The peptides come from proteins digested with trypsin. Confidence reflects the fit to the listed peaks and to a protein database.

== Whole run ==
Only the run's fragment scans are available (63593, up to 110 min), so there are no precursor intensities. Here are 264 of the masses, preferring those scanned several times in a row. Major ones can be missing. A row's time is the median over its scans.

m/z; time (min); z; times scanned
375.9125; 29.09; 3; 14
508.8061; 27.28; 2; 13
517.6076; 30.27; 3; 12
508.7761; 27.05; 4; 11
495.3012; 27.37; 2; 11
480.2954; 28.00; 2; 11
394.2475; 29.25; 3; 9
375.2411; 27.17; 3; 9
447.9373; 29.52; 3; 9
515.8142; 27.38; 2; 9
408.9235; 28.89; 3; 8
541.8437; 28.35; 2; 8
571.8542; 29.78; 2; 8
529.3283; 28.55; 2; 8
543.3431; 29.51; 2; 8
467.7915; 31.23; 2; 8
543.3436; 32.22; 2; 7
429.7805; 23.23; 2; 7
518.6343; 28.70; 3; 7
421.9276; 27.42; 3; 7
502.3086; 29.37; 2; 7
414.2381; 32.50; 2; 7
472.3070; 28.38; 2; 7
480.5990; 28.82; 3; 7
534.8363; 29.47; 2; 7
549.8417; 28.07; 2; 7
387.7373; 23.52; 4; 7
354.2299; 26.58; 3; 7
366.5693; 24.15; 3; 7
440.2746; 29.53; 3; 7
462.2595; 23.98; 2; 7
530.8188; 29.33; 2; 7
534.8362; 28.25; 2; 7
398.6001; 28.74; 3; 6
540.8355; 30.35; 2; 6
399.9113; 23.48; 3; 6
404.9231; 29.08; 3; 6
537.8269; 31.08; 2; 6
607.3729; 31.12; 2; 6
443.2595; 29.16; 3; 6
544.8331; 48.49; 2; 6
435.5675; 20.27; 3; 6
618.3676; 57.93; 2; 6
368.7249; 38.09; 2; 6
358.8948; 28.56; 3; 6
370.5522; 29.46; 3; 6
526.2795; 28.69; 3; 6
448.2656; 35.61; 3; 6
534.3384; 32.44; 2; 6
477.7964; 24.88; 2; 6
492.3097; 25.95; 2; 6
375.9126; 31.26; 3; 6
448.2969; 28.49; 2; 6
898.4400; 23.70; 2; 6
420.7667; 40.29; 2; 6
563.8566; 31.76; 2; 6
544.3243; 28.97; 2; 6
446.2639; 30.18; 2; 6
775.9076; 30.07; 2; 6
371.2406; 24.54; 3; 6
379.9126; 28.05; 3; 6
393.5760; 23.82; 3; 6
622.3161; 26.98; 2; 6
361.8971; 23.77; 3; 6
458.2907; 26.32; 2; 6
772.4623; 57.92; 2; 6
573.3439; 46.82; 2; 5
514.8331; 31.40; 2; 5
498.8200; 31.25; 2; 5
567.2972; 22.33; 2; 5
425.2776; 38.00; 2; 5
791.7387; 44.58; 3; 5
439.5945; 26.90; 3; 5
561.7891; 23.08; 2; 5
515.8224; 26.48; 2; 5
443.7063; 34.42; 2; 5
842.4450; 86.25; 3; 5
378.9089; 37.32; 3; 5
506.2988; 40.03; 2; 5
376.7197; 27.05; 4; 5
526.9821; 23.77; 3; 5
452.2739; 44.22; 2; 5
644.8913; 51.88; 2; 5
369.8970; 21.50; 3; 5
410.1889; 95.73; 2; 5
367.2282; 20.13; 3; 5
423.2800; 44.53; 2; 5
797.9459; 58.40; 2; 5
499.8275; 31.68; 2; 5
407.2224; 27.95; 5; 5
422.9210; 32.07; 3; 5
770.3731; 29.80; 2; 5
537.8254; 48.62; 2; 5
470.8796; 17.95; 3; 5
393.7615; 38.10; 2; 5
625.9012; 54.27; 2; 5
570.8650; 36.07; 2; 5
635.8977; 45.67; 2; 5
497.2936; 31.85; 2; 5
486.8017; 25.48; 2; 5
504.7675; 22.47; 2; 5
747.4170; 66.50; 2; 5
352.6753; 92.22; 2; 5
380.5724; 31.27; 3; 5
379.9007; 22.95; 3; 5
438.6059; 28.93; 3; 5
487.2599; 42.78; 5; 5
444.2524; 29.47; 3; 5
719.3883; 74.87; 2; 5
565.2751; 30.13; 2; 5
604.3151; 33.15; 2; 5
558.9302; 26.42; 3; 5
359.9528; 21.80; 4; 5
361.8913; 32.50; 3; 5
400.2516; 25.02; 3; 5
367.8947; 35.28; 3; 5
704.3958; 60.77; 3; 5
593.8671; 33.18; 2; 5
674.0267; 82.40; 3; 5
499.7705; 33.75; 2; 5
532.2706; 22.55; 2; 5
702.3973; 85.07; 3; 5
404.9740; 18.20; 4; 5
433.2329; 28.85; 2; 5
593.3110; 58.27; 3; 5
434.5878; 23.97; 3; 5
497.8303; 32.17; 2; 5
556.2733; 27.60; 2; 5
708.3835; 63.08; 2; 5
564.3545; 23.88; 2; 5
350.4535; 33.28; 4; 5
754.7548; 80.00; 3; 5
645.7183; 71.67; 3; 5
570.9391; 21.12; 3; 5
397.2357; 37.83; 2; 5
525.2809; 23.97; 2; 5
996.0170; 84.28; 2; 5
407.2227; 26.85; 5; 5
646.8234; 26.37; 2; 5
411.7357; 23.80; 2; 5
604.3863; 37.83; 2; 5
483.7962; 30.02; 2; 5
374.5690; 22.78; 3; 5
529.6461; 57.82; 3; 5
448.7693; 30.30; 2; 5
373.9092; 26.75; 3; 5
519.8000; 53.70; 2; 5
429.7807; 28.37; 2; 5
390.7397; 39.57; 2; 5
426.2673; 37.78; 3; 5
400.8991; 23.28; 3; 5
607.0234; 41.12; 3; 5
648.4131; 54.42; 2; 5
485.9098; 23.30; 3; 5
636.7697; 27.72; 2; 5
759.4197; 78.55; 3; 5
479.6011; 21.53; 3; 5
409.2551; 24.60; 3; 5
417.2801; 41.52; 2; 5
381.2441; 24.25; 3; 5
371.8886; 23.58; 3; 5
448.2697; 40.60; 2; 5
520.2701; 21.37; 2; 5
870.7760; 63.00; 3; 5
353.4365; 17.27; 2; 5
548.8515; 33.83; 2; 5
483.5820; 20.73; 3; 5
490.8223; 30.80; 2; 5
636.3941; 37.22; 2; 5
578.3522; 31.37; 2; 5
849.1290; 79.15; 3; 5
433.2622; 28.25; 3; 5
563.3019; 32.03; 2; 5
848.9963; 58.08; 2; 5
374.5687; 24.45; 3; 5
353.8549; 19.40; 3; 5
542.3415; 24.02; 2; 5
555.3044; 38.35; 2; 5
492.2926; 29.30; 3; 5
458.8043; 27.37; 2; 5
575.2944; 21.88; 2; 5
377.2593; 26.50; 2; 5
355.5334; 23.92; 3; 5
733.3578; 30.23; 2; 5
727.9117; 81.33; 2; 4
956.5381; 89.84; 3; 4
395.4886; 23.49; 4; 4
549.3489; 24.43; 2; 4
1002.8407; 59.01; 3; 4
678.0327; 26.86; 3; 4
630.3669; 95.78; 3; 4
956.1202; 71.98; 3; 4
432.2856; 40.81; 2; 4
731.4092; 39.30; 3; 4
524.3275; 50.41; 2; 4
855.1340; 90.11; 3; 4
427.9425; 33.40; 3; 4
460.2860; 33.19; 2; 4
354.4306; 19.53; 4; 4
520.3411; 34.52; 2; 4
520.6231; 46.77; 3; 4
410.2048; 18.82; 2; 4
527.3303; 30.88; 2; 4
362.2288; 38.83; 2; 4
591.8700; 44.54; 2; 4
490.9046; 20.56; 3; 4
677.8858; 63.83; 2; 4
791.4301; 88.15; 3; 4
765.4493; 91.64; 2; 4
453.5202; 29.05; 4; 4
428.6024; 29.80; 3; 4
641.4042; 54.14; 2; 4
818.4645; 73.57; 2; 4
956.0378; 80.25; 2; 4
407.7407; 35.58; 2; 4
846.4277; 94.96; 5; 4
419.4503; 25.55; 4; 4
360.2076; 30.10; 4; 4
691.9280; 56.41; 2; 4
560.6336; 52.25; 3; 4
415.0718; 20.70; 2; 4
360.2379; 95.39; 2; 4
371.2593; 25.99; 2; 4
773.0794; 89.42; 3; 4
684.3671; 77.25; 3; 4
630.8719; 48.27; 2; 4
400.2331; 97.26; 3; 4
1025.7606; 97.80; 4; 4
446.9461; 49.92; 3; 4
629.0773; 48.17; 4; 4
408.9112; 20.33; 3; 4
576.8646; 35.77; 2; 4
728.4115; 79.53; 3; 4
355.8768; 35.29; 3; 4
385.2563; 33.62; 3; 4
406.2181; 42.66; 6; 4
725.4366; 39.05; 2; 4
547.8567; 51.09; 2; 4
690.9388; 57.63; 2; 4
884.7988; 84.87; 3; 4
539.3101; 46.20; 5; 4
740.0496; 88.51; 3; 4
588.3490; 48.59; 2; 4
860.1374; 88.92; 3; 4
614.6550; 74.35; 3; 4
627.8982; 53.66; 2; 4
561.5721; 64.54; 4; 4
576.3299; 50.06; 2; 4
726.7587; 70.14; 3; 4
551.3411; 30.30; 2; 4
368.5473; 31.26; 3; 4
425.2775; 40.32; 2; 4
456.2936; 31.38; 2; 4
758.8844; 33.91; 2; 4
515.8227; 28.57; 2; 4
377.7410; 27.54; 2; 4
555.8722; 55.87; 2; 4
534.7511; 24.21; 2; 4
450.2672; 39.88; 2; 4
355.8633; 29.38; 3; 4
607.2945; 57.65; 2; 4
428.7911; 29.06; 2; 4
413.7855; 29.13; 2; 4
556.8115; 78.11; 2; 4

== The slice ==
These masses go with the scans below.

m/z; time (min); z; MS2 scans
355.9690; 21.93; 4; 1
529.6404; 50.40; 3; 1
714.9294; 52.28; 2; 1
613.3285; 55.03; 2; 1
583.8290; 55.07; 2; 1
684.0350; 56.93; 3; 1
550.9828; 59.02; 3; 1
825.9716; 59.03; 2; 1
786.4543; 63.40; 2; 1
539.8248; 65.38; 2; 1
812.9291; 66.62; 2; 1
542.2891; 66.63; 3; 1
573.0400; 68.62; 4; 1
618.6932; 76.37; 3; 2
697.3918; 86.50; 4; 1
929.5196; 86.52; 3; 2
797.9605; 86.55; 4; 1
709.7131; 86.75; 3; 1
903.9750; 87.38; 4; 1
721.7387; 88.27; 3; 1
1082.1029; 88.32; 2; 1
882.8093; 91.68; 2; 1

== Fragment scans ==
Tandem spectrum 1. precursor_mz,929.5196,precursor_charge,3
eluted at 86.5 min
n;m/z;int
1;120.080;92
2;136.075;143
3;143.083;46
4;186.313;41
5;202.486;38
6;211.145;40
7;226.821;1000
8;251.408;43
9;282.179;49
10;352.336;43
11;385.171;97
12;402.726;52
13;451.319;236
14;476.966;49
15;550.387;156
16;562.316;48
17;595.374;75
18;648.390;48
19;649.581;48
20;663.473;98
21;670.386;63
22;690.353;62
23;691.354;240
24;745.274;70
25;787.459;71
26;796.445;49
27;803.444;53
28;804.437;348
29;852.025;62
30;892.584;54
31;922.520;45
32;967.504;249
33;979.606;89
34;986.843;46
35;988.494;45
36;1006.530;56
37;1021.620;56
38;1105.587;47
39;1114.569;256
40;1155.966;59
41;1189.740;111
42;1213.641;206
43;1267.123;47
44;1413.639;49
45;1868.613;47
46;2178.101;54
ID: (tmtpro)-AADEIYFVPEGTPLSTQLVK(tmtpro), 99%
Fragment annotation: y(1)+ = 451.32 | y(2)+ = 550.39 | y(3)+ = 663.47 | y(5)+ = 892.58 | y(6)+ = 979.61 | y(8)+ = 1189.74 | y(8)++ = 595.37 | y(12)++ = 787.46 | b(3)+ = 562.32 | b(4)+ = 691.35 | b(5)+ = 804.44 | b(6)+ = 967.50 | b(7)+ = 1114.57 | b(8)+ = 1213.64 | int PL = 211.15 | int PEGT = 385.17 | imm. F = 120.08 | imm. Y = 136.08

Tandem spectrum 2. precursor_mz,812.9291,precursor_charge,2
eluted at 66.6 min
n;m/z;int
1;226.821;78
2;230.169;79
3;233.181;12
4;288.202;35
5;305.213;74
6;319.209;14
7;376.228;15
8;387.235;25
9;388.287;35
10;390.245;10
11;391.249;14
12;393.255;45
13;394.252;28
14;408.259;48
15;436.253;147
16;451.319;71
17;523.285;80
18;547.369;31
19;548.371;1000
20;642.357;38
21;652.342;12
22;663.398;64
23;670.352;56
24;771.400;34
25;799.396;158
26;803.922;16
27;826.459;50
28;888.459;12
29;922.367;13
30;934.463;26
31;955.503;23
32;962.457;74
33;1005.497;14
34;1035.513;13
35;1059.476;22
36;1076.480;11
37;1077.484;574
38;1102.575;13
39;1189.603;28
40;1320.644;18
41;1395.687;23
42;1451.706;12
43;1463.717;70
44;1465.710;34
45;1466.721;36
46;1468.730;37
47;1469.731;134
ID: (tmtpro)-MSFEYDPK(tmtpro), 99%
Fragment annotation: y(1)+ = 451.32 | y(2)+ = 548.37 | y(3)+ = 663.40 | y(4)+ = 826.46 | y(5)+ = 955.50 | y(6)+ = 1102.58 | y(7)+ = 1189.60 | b(1)+ = 436.25 | b(2)+ = 523.29 | b(3)+ = 670.35 | b(4)+ = 799.40 | b(5)+ = 962.46 | b(6)+ = 1077.48 | b(3)-H2O+ = 652.34 | b(6)-H2O+ = 1059.48 | a(1)+ = 408.26 | a(3)+ = 642.36 | a(4)+ = 771.40 | a(5)+ = 934.46 | precursor-H2O++ = 803.92 | whole tag = 305.21

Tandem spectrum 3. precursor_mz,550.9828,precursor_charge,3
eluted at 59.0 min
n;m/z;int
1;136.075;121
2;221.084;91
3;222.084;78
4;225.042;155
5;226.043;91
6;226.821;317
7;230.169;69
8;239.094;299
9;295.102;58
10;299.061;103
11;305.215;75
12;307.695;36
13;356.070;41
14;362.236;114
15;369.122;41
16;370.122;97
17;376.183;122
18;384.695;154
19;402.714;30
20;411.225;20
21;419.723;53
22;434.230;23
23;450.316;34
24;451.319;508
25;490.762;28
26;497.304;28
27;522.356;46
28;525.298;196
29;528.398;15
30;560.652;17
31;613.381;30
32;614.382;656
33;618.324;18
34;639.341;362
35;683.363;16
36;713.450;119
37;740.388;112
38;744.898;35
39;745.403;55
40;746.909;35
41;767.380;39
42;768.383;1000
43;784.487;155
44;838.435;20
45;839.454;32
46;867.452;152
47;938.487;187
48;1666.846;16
ID: (tmtpro)-GYNEVAVYK(tmtpro), 99%
Fragment annotation: y(1)+ = 451.32 | y(2)+ = 614.38 | y(2)++ = 307.70 | y(3)+ = 713.45 | y(4)+ = 784.49 | b(1)+ = 362.24 | b(2)+ = 525.30 | b(3)+ = 639.34 | b(4)+ = 768.38 | b(5)+ = 867.45 | b(6)+ = 938.49 | a(2)+ = 497.30 | a(4)+ = 740.39 | a(5)+ = 839.45 | imm. Y = 136.08 | whole tag = 305.22

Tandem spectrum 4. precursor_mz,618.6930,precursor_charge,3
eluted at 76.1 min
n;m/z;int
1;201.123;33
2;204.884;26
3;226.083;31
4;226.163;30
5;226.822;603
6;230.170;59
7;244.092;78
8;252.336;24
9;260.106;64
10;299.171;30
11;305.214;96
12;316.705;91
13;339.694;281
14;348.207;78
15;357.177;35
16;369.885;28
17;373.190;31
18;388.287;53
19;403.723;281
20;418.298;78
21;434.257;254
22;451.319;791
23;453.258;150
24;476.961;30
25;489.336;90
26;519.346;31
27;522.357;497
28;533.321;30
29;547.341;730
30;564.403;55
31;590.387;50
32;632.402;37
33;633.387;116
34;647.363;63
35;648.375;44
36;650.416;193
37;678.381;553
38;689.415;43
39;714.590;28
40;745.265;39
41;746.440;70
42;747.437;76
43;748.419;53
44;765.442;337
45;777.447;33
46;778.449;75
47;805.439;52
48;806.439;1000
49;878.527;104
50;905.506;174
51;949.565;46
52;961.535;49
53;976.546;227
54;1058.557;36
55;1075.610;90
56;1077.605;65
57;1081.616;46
ID: (tmtpro)-EIMQVALN(deam)QAK(tmtpro), 99%
Fragment annotation: y(1)+ = 451.32 | y(1)++ = 226.16 | y(2)+ = 522.36 | y(3)+ = 650.42 | y(4)+ = 765.44 | y(5)+ = 878.53 | y(6)+ = 949.57 | b(1)+ = 434.26 | b(2)+ = 547.34 | b(3)+ = 678.38 | b(4)+ = 806.44 | b(5)+ = 905.51 | b(6)+ = 976.55 | y(3)-H2O+ = 632.40 | y(3)-NH3+ = 633.39 | y(4)-NH3+ = 748.42 | a(2)+ = 519.35 | a(4)+ = 778.45 | int N(deam)Q = 244.09 | int MQ = 260.11 | int QVA = 299.17 | int LN(deam)Q = 357.18 | int IMQ = 373.19 | whole tag = 305.21

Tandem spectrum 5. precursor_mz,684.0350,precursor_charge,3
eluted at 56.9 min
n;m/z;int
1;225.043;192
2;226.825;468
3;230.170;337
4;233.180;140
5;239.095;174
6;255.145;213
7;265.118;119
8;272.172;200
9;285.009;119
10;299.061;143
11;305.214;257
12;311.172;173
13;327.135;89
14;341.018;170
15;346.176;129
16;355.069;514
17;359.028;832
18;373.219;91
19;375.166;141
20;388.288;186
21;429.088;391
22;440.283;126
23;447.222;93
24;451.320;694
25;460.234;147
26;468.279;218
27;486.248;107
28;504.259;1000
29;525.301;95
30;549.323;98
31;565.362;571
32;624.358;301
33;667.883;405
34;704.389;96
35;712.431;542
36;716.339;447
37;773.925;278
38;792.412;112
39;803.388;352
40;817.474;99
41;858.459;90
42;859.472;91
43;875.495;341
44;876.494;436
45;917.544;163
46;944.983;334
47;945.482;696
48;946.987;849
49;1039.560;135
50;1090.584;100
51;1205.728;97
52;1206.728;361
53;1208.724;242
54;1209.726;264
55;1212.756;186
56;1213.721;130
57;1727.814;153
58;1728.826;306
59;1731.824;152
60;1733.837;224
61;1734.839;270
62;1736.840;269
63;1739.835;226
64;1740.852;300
ID: (tmtpro)-YGYDVK(tmtpro)PDMTPR, 99%
Fragment annotation: y(2)+ = 272.17 | y(3)+ = 373.22 | y(4)+ = 504.26 | y(6)+ = 716.34 | y(8)++ = 624.36 | b(1)+ = 468.28 | b(2)+ = 525.30 | b(4)+ = 803.39 | b(6)++ = 667.88 | b(8)++ = 773.93 | y(2)-NH3+ = 255.15 | y(4)-H2O+ = 486.25 | a(1)+ = 440.28 | whole tag = 305.21

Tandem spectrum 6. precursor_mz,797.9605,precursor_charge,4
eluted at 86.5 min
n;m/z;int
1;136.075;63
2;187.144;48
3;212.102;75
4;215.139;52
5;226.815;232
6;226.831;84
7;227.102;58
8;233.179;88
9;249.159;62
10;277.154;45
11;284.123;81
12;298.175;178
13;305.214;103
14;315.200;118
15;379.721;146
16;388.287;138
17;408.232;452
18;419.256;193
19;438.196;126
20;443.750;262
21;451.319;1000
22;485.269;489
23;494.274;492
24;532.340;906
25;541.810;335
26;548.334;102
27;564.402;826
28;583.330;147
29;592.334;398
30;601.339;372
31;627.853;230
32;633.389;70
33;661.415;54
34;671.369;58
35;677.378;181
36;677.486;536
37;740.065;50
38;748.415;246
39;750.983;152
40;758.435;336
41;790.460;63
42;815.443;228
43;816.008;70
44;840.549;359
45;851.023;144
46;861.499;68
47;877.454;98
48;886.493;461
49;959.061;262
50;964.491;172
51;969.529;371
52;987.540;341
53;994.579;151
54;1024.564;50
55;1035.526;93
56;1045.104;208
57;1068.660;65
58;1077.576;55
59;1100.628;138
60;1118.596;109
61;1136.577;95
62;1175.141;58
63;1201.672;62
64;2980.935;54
ID: (tmtpro)-NLPEGATLTASQ(deam)AEK(tmtpro)DLYLLK(tmtpro), 95%
Fragment annotation: y(1)+ = 451.32 | y(2)+ = 564.40 | y(3)+ = 677.49 | y(4)+ = 840.55 | y(6)+ = 1068.66 | y(7)++ = 750.98 | y(9)++ = 851.02 | y(11)++ = 959.06 | y(12)++ = 994.58 | y(13)++ = 1045.10 | b(1)+ = 419.26 | b(2)+ = 532.34 | b(4)+ = 758.44 | b(6)+ = 886.49 | b(7)+ = 987.54 | b(8)+ = 1100.63 | b(9)+ = 1201.67 | b(16)++ = 1118.60 | b(17)++ = 1175.14 | b(7)-H2O+ = 969.53 | int TL-CO = 187.14 | int TL = 215.14 | int PE = 227.10 | int LY-CO = 249.16 | int LY = 277.15 | int PEG = 284.12 | int K(tmtpro)D = 548.33 | int AEK(tmtpro) = 633.39 | int K(tmtpro)DL = 661.42 | int EK(tmtpro)D = 677.38 | int AEK(tmtpro)D = 748.42 | int EK(tmtpro)DL = 790.46 | imm. Y = 136.08 | whole tag = 305.21

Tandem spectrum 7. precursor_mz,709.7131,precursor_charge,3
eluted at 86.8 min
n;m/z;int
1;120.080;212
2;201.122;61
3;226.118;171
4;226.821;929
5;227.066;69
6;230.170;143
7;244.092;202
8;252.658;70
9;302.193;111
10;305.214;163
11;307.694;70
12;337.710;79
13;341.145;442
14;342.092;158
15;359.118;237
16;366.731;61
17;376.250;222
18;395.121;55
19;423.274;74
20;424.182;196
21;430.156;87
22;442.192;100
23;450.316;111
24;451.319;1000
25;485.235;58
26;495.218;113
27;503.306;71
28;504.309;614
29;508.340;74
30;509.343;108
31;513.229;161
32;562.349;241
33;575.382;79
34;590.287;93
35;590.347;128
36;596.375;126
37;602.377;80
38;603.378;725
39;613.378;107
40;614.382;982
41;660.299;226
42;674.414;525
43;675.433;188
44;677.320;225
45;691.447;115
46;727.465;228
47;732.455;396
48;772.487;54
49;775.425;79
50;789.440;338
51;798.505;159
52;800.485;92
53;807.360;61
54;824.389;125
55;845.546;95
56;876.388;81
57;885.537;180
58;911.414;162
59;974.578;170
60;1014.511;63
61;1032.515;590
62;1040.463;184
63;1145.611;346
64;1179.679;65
ID: (tmtpro)-SGIIGLELESFSSAEAGR, 99%
Fragment annotation: y(6)+ = 590.29 | y(7)+ = 677.32 | y(8)+ = 824.39 | y(9)+ = 911.41 | y(10)+ = 1040.46 | b(3)+ = 562.35 | b(4)+ = 675.43 | b(5)+ = 732.46 | b(6)+ = 845.55 | b(7)+ = 974.58 | y(7)-NH3+ = 660.30 | y(8)-NH3+ = 807.36 | imm. F = 120.08 | whole tag = 305.21

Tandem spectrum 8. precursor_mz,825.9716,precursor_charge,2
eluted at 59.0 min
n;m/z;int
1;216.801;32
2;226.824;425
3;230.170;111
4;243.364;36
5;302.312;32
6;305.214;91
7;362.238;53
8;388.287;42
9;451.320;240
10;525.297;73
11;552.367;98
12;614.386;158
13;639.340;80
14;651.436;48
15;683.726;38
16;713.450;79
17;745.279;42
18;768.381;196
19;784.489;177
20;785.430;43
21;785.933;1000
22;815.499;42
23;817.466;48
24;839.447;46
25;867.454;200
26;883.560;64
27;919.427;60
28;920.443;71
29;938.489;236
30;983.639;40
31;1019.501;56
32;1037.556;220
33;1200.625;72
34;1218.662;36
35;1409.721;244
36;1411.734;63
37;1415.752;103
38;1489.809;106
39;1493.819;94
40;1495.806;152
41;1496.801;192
Same neutral mass as scan 3, at another charge and at about the same time. Shared peaks include scan 3's b(3)+, b(4)+, b(5)+, b(6)+, y(1)+, y(2)+, y(3)+ and y(4)+.
ID: (tmtpro)-GYNEVAVYK(tmtpro), 99%
Fragment annotation: y(1)+ = 451.32 | y(2)+ = 614.39 | y(3)+ = 713.45 | y(4)+ = 784.49 | y(5)+ = 883.56 | b(1)+ = 362.24 | b(2)+ = 525.30 | b(3)+ = 639.34 | b(4)+ = 768.38 | b(5)+ = 867.45 | b(6)+ = 938.49 | b(7)+ = 1037.56 | b(8)+ = 1200.63 | precursor-NH3++ = 817.47 | whole tag = 305.21

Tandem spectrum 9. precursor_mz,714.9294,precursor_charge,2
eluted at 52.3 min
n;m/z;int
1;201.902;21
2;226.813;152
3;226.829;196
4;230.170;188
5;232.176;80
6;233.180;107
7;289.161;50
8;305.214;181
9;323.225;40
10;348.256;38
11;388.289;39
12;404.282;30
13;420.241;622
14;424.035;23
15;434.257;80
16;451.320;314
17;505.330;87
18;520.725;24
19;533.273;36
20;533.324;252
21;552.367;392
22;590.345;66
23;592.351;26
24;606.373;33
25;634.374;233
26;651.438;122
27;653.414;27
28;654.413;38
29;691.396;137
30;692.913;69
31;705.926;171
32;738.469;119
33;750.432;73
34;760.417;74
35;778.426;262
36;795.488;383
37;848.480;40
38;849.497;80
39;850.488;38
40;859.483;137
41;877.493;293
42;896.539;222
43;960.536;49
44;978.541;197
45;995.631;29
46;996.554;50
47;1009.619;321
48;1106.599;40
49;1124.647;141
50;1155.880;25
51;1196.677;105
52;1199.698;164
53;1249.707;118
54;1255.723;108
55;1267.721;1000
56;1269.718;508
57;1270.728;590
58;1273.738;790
ID: (tmtpro)-DLTGSVTK(tmtpro), 99%
Fragment annotation: y(1)+ = 451.32 | y(2)+ = 552.37 | y(3)+ = 651.44 | y(4)+ = 738.47 | y(5)+ = 795.49 | y(6)+ = 896.54 | y(7)+ = 1009.62 | b(1)+ = 420.24 | b(2)+ = 533.32 | b(3)+ = 634.37 | b(4)+ = 691.40 | b(5)+ = 778.43 | b(6)+ = 877.49 | b(7)+ = 978.54 | b(5)-H2O+ = 760.42 | b(6)-H2O+ = 859.48 | b(7)-H2O+ = 960.54 | a(2)+ = 505.33 | a(3)+ = 606.37 | a(5)+ = 750.43 | a(6)+ = 849.50 | precursor-H2O++ = 705.93 | whole tag = 305.21

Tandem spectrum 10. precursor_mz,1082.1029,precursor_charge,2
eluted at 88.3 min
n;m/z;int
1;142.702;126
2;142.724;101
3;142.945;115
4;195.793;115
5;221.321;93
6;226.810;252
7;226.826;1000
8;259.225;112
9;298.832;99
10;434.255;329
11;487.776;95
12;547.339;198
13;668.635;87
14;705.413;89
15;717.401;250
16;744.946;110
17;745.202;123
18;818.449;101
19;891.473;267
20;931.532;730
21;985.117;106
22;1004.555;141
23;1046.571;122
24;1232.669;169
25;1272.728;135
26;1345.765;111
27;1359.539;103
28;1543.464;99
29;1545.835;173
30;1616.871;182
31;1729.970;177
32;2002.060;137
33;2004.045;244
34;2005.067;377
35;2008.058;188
ID: (tmtpro)-ELASGELIDLTPGLFQR, 99%
Fragment annotation: y(6)+ = 717.40 | y(7)+ = 818.45 | y(8)+ = 931.53 | y(9)+ = 1046.57 | y(11)+ = 1272.73 | y(14)+ = 1545.84 | y(15)+ = 1616.87 | y(16)+ = 1729.97 | b(1)+ = 434.26 | b(2)+ = 547.34 | b(4)+ = 705.41 | b(6)+ = 891.47 | b(7)+ = 1004.56 | b(9)+ = 1232.67 | b(10)+ = 1345.77

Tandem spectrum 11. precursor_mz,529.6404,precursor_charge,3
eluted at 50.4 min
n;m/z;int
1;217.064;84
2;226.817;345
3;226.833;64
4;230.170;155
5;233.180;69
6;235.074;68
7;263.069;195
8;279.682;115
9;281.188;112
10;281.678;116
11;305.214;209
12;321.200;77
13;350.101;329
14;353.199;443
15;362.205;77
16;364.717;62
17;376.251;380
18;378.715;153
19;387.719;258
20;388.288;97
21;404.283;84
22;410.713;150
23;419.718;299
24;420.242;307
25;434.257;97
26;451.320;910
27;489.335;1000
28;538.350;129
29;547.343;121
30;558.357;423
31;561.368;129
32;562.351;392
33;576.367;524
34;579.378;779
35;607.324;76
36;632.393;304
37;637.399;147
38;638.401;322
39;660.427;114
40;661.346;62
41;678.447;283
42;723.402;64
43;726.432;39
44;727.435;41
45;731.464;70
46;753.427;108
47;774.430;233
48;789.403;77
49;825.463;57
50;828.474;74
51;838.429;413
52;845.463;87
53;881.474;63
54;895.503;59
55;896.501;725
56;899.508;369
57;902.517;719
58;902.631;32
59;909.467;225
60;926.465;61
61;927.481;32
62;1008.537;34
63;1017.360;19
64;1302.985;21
ID: (tmtpro)-ALSM(ox)DAVQK(tmtpro), 99%
Fragment annotation: y(1)+ = 451.32 | y(2)+ = 579.38 | y(3)+ = 678.45 | b(1)+ = 376.25 | b(2)+ = 489.34 | b(3)+ = 576.37 | b(4)+ = 723.40 | b(5)+ = 838.43 | b(6)+ = 909.47 | b(7)+ = 1008.54 | y(2)-H2O+ = 561.37 | y(2)-NH3+ = 562.35 | y(2)-NH3++ = 281.68 | b(3)-H2O+ = 558.36 | b(5)-CH4SO+ = 774.43 | b(6)-CH4SO+ = 845.46 | a(6)+ = 881.47 | int SM(ox)-H2O = 217.06 | int SM(ox) = 235.07 | int M(ox)D = 263.07 | int SM(ox)D = 350.10 | whole tag = 305.21

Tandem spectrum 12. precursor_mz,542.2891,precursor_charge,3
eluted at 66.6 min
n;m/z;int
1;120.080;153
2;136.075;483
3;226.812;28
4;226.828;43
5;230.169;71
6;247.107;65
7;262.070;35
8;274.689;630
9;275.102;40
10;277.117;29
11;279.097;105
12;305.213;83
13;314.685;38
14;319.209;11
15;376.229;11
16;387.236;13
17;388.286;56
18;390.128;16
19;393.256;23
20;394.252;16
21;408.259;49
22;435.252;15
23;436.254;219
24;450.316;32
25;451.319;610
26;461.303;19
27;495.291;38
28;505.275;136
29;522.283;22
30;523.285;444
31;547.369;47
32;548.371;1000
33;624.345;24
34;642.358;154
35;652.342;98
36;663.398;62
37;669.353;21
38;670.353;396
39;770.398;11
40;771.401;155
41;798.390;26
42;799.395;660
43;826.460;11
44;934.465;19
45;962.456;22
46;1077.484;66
Same neutral mass as scan 2, in a different charge state and at about the same time. The peaks in common include scan 2's b(3)+, b(4)+, b(5)+, b(6)+, y(1)+, y(2)+, y(3)+ and y(4)+.
ID: (tmtpro)-MSFEYDPK(tmtpro), 99%
Fragment annotation: y(1)+ = 451.32 | y(2)+ = 548.37 | y(2)++ = 274.69 | y(3)+ = 663.40 | y(4)+ = 826.46 | b(1)+ = 436.25 | b(2)+ = 523.29 | b(3)+ = 670.35 | b(4)+ = 799.40 | b(5)+ = 962.46 | b(6)+ = 1077.48 | b(2)-H2O+ = 505.28 | b(3)-H2O+ = 652.34 | a(1)+ = 408.26 | a(2)+ = 495.29 | a(3)+ = 642.36 | a(4)+ = 771.40 | a(5)+ = 934.47 | int FE = 277.12 | int YD = 279.10 | imm. F = 120.08 | imm. Y = 136.08 | whole tag = 305.21

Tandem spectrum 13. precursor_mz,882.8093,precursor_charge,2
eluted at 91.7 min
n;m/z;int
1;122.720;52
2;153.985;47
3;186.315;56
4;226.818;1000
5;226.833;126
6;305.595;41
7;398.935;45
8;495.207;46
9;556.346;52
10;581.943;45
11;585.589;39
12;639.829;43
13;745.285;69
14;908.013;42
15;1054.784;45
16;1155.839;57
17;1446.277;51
ID: no reliable match

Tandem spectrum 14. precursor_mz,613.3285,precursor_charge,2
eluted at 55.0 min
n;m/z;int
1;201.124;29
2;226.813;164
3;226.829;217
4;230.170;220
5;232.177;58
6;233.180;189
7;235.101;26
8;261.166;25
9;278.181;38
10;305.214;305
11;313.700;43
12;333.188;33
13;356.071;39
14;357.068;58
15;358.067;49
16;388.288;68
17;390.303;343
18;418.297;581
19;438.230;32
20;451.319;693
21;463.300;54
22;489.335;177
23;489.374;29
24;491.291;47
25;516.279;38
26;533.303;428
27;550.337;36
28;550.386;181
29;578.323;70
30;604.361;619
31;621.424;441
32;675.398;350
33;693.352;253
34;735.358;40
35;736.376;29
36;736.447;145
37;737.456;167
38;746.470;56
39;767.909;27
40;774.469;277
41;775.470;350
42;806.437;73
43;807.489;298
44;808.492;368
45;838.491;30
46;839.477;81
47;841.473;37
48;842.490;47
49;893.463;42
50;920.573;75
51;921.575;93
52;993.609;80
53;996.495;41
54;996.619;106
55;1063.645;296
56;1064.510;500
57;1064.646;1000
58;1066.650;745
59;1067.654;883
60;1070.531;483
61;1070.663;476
ID: (tmtpro)-WSDLSSAR, 90%
Fragment annotation: y(3)+ = 333.19 | y(5)+ = 533.30 | y(7)+ = 735.36 | b(1)+ = 491.29 | b(2)+ = 578.32 | b(3)+ = 693.35 | b(4)+ = 806.44 | b(5)+ = 893.46 | y(5)-NH3+ = 516.28 | a(1)+ = 463.30 | a(2)+ = 550.34 | whole tag = 305.21

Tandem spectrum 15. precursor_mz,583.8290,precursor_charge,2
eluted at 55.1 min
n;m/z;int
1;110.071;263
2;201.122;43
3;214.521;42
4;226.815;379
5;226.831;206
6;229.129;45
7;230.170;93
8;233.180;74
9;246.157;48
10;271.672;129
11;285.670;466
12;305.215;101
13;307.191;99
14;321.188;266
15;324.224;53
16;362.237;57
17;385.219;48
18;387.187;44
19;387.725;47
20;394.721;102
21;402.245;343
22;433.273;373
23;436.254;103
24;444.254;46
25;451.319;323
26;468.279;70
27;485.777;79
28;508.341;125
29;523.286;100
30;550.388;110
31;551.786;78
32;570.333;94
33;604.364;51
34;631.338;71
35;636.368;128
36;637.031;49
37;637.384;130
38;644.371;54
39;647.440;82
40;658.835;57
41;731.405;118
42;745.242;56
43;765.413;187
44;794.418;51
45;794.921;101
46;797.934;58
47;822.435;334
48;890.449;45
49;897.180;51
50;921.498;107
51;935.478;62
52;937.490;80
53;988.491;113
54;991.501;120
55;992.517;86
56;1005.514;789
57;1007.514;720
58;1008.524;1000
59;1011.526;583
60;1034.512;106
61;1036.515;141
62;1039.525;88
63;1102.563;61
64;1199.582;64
ID: (tmtpro)-MSLEGVAR, 99%
Fragment annotation: y(2)+ = 246.16 | y(4)+ = 402.25 | y(6)+ = 644.37 | y(7)+ = 731.41 | b(1)+ = 436.25 | b(2)+ = 523.29 | b(3)+ = 636.37 | b(4)+ = 765.41 | b(5)+ = 822.44 | b(6)+ = 921.50 | y(2)-NH3+ = 229.13 | y(4)-NH3+ = 385.22 | whole tag = 305.22

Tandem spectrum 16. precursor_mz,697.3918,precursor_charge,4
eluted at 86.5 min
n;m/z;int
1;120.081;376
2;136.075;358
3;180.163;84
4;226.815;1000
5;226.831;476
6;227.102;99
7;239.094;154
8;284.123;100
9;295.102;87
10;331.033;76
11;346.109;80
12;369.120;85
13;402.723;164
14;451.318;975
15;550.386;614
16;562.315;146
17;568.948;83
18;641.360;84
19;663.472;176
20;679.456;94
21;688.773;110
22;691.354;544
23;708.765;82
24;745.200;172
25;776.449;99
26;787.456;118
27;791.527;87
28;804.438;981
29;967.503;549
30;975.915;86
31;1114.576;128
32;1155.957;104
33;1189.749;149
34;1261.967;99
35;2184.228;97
Same neutral mass as scan 1, at another charge and at about the same time. Shared peaks include that scan's b(5)+, b(6)+, b(7)+, y(1)+, y(2)+, y(3)+, y(8)+ and y(12)++.
ID: (tmtpro)-AADEIYFVPEGTPLSTQLVK(tmtpro), 99%
Fragment annotation: y(1)+ = 451.32 | y(2)+ = 550.39 | y(3)+ = 663.47 | y(4)+ = 791.53 | y(8)+ = 1189.75 | y(12)++ = 787.46 | b(3)+ = 562.32 | b(4)+ = 691.35 | b(5)+ = 804.44 | b(6)+ = 967.50 | b(7)+ = 1114.58 | a(5)+ = 776.45 | int PE = 227.10 | int PEG = 284.12 | imm. F = 120.08 | imm. Y = 136.08

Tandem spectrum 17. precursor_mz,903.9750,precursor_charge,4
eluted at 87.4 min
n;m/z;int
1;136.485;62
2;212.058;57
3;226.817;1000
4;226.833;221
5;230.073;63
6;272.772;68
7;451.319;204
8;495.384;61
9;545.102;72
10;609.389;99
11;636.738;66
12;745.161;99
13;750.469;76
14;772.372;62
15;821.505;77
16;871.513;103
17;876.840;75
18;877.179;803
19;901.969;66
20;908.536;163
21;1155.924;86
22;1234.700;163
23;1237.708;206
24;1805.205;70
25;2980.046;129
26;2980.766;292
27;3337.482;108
ID: unknown

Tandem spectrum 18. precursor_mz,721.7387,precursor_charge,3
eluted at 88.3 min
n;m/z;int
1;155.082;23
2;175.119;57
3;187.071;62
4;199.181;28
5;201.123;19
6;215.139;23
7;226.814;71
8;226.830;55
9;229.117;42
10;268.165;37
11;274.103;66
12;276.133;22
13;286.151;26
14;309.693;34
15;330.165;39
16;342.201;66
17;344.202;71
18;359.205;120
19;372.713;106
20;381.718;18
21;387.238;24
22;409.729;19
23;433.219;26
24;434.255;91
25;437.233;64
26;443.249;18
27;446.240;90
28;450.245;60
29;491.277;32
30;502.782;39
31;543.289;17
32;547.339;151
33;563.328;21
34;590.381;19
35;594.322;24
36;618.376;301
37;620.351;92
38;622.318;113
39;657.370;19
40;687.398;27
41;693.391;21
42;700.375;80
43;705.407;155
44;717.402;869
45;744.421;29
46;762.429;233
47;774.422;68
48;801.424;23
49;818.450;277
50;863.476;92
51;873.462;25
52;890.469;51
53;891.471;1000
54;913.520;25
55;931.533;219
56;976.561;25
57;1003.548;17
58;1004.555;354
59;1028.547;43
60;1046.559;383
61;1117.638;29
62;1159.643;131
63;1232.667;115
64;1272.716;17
Same neutral mass as scan 10, at another charge and at about the same time. The peaks in common include scan 10's b(6)+, b(7)+, b(9)+, y(6)+, y(7)+, y(8)+, y(9)+ and y(11)+.
ID: (tmtpro)-ELASGELIDLTPGLFQR, 99%
Fragment annotation: y(1)+ = 175.12 | y(3)+ = 450.25 | y(4)+ = 563.33 | y(5)+ = 620.35 | y(6)+ = 717.40 | y(6)++ = 359.21 | y(7)+ = 818.45 | y(7)++ = 409.73 | y(8)+ = 931.53 | y(9)+ = 1046.56 | y(10)+ = 1159.64 | y(11)+ = 1272.72 | b(1)+ = 434.26 | b(2)+ = 547.34 | b(3)+ = 618.38 | b(4)+ = 705.41 | b(5)+ = 762.43 | b(6)+ = 891.47 | b(7)+ = 1004.56 | b(8)+ = 1117.64 | b(9)+ = 1232.67 | y(2)-NH3+ = 286.15 | y(3)-NH3+ = 433.22 | y(6)-NH3+ = 700.38 | y(7)-NH3+ = 801.42 | y(8)-H2O+ = 913.52 | y(9)-H2O+ = 1028.55 | b(4)-H2O+ = 687.40 | b(5)-H2O+ = 744.42 | b(6)-H2O+ = 873.46 | a(3)+ = 590.38 | a(6)+ = 863.48 | a(7)+ = 976.56 | int PG = 155.08 | int GE = 187.07 | int ID-CO = 201.12 | int LT = 215.14 | int ID = 229.12 | int PGL = 268.17 | int SGE = 274.10 | int FQ = 276.13 | int DLT = 330.17 | int LID = 342.20 | int IDLT = 443.25 | int GLFQ = 446.24 | int PGLFQ = 543.29

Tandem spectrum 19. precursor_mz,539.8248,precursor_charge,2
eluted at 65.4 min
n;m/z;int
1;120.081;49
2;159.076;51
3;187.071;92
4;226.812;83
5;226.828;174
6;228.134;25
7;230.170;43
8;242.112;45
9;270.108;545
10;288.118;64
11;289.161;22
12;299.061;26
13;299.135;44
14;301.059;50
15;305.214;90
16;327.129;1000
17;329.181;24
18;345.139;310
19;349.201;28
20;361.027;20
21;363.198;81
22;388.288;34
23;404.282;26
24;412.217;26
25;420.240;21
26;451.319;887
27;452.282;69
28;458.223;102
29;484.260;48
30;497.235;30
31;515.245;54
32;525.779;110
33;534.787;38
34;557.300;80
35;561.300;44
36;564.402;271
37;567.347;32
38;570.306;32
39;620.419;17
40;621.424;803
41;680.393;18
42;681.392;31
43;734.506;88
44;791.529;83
ID: (ac)-ASSNLIK(tmtpro), 85%
Fragment annotation: y(1)+ = 451.32 | y(2)+ = 564.40 | y(4)+ = 791.53 | b(3)+ = 288.12 | b(5)+ = 515.25 | b(3)-H2O+ = 270.11 | b(5)-H2O+ = 497.24 | whole tag = 305.21

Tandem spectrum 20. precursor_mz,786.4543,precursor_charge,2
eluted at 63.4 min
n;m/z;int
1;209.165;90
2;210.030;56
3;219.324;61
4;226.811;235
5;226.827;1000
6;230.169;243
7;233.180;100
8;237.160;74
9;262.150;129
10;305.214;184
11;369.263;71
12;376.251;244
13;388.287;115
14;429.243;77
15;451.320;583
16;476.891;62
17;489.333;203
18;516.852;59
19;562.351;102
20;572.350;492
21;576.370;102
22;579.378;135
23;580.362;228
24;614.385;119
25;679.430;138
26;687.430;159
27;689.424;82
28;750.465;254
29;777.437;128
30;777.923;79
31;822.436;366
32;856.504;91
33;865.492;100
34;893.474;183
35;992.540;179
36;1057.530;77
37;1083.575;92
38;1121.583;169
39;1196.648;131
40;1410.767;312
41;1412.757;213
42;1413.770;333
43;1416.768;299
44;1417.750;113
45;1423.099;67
Relative to scan 11, the neutral mass is about 15.01 Da lighter. The peaks in common include that scan's b(1)+, b(2)+, b(3)+ and y(1)+.
ID: (tmtpro)-ALSMDAVQ(deam)K(tmtpro), 99%
Fragment annotation: y(1)+ = 451.32 | y(2)+ = 580.36 | y(3)+ = 679.43 | y(4)+ = 750.47 | y(5)+ = 865.49 | y(7)+ = 1083.58 | y(8)+ = 1196.65 | b(1)+ = 376.25 | b(2)+ = 489.33 | b(3)+ = 576.37 | b(5)+ = 822.44 | b(6)+ = 893.47 | b(7)+ = 992.54 | b(8)+ = 1121.58 | y(2)-H2O+ = 562.35 | precursor-H2O++ = 777.44 | whole tag = 305.21

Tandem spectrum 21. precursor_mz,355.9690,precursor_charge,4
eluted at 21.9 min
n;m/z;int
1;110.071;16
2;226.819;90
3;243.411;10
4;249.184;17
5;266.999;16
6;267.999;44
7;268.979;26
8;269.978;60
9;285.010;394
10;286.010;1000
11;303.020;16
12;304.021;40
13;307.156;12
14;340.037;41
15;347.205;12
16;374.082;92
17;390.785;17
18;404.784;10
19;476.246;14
ID: (tmtpro)-K(tmtpro)AHEATR, 90%
Fragment annotation: y(3)+ = 347.21 | y(4)+ = 476.25 | y(5)++ = 307.16 | b(2)++ = 404.78 | imm. H = 110.07

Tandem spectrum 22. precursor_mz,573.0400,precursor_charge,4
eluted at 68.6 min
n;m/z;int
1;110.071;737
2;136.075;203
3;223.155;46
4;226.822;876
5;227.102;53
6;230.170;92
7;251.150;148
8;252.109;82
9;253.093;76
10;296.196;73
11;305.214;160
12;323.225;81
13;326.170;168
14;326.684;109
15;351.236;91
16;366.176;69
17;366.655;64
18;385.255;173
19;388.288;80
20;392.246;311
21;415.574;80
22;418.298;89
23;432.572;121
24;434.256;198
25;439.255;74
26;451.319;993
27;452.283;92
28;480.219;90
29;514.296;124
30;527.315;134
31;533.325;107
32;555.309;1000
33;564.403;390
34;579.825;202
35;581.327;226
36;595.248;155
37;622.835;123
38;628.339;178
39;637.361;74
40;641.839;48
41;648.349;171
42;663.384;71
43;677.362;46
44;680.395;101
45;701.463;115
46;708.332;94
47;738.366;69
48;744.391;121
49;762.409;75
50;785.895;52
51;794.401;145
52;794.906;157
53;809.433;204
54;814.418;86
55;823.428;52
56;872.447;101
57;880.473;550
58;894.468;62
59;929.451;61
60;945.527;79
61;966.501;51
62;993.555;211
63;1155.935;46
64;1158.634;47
ID: (tmtpro)-EFYQHLTHDWNEPLR, 99%
Fragment annotation: y(3)+ = 385.26 | y(4)+ = 514.30 | y(5)+ = 628.34 | y(6)+ = 814.42 | y(7)+ = 929.45 | b(1)+ = 434.26 | b(2)+ = 581.33 | b(3)+ = 744.39 | b(4)+ = 872.45 | b(9)++ = 738.37 | imm. H = 110.07 | imm. Y = 136.08 | whole tag = 305.21

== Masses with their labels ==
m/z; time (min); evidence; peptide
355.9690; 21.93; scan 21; (tmtpro)-K(tmtpro)AHEATR
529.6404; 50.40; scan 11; (tmtpro)-ALSM(ox)DAVQK(tmtpro)
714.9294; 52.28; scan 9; (tmtpro)-DLTGSVTK(tmtpro)
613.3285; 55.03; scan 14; (tmtpro)-WSDLSSAR
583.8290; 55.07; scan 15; (tmtpro)-MSLEGVAR
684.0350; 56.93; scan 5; (tmtpro)-YGYDVK(tmtpro)PDMTPR
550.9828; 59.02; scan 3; (tmtpro)-GYNEVAVYK(tmtpro)
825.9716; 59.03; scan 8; (tmtpro)-GYNEVAVYK(tmtpro)
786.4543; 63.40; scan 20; (tmtpro)-ALSMDAVQ(deam)K(tmtpro)
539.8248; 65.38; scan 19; (ac)-ASSNLIK(tmtpro)
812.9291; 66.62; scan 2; (tmtpro)-MSFEYDPK(tmtpro)
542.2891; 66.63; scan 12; (tmtpro)-MSFEYDPK(tmtpro)
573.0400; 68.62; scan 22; (tmtpro)-EFYQHLTHDWNEPLR
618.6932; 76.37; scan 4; (tmtpro)-EIMQVALN(deam)QAK(tmtpro)
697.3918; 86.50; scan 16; (tmtpro)-AADEIYFVPEGTPLSTQLVK(tmtpro)
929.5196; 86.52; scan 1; (tmtpro)-AADEIYFVPEGTPLSTQLVK(tmtpro)
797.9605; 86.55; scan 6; (tmtpro)-NLPEGATLTASQ(deam)AEK(tmtpro)DLYLLK(tmtpro)
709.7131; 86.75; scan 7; (tmtpro)-SGIIGLELESFSSAEAGR
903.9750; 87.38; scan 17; unknown
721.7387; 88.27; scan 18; (tmtpro)-ELASGELIDLTPGLFQR
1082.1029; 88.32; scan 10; (tmtpro)-ELASGELIDLTPGLFQR
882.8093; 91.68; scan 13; unknown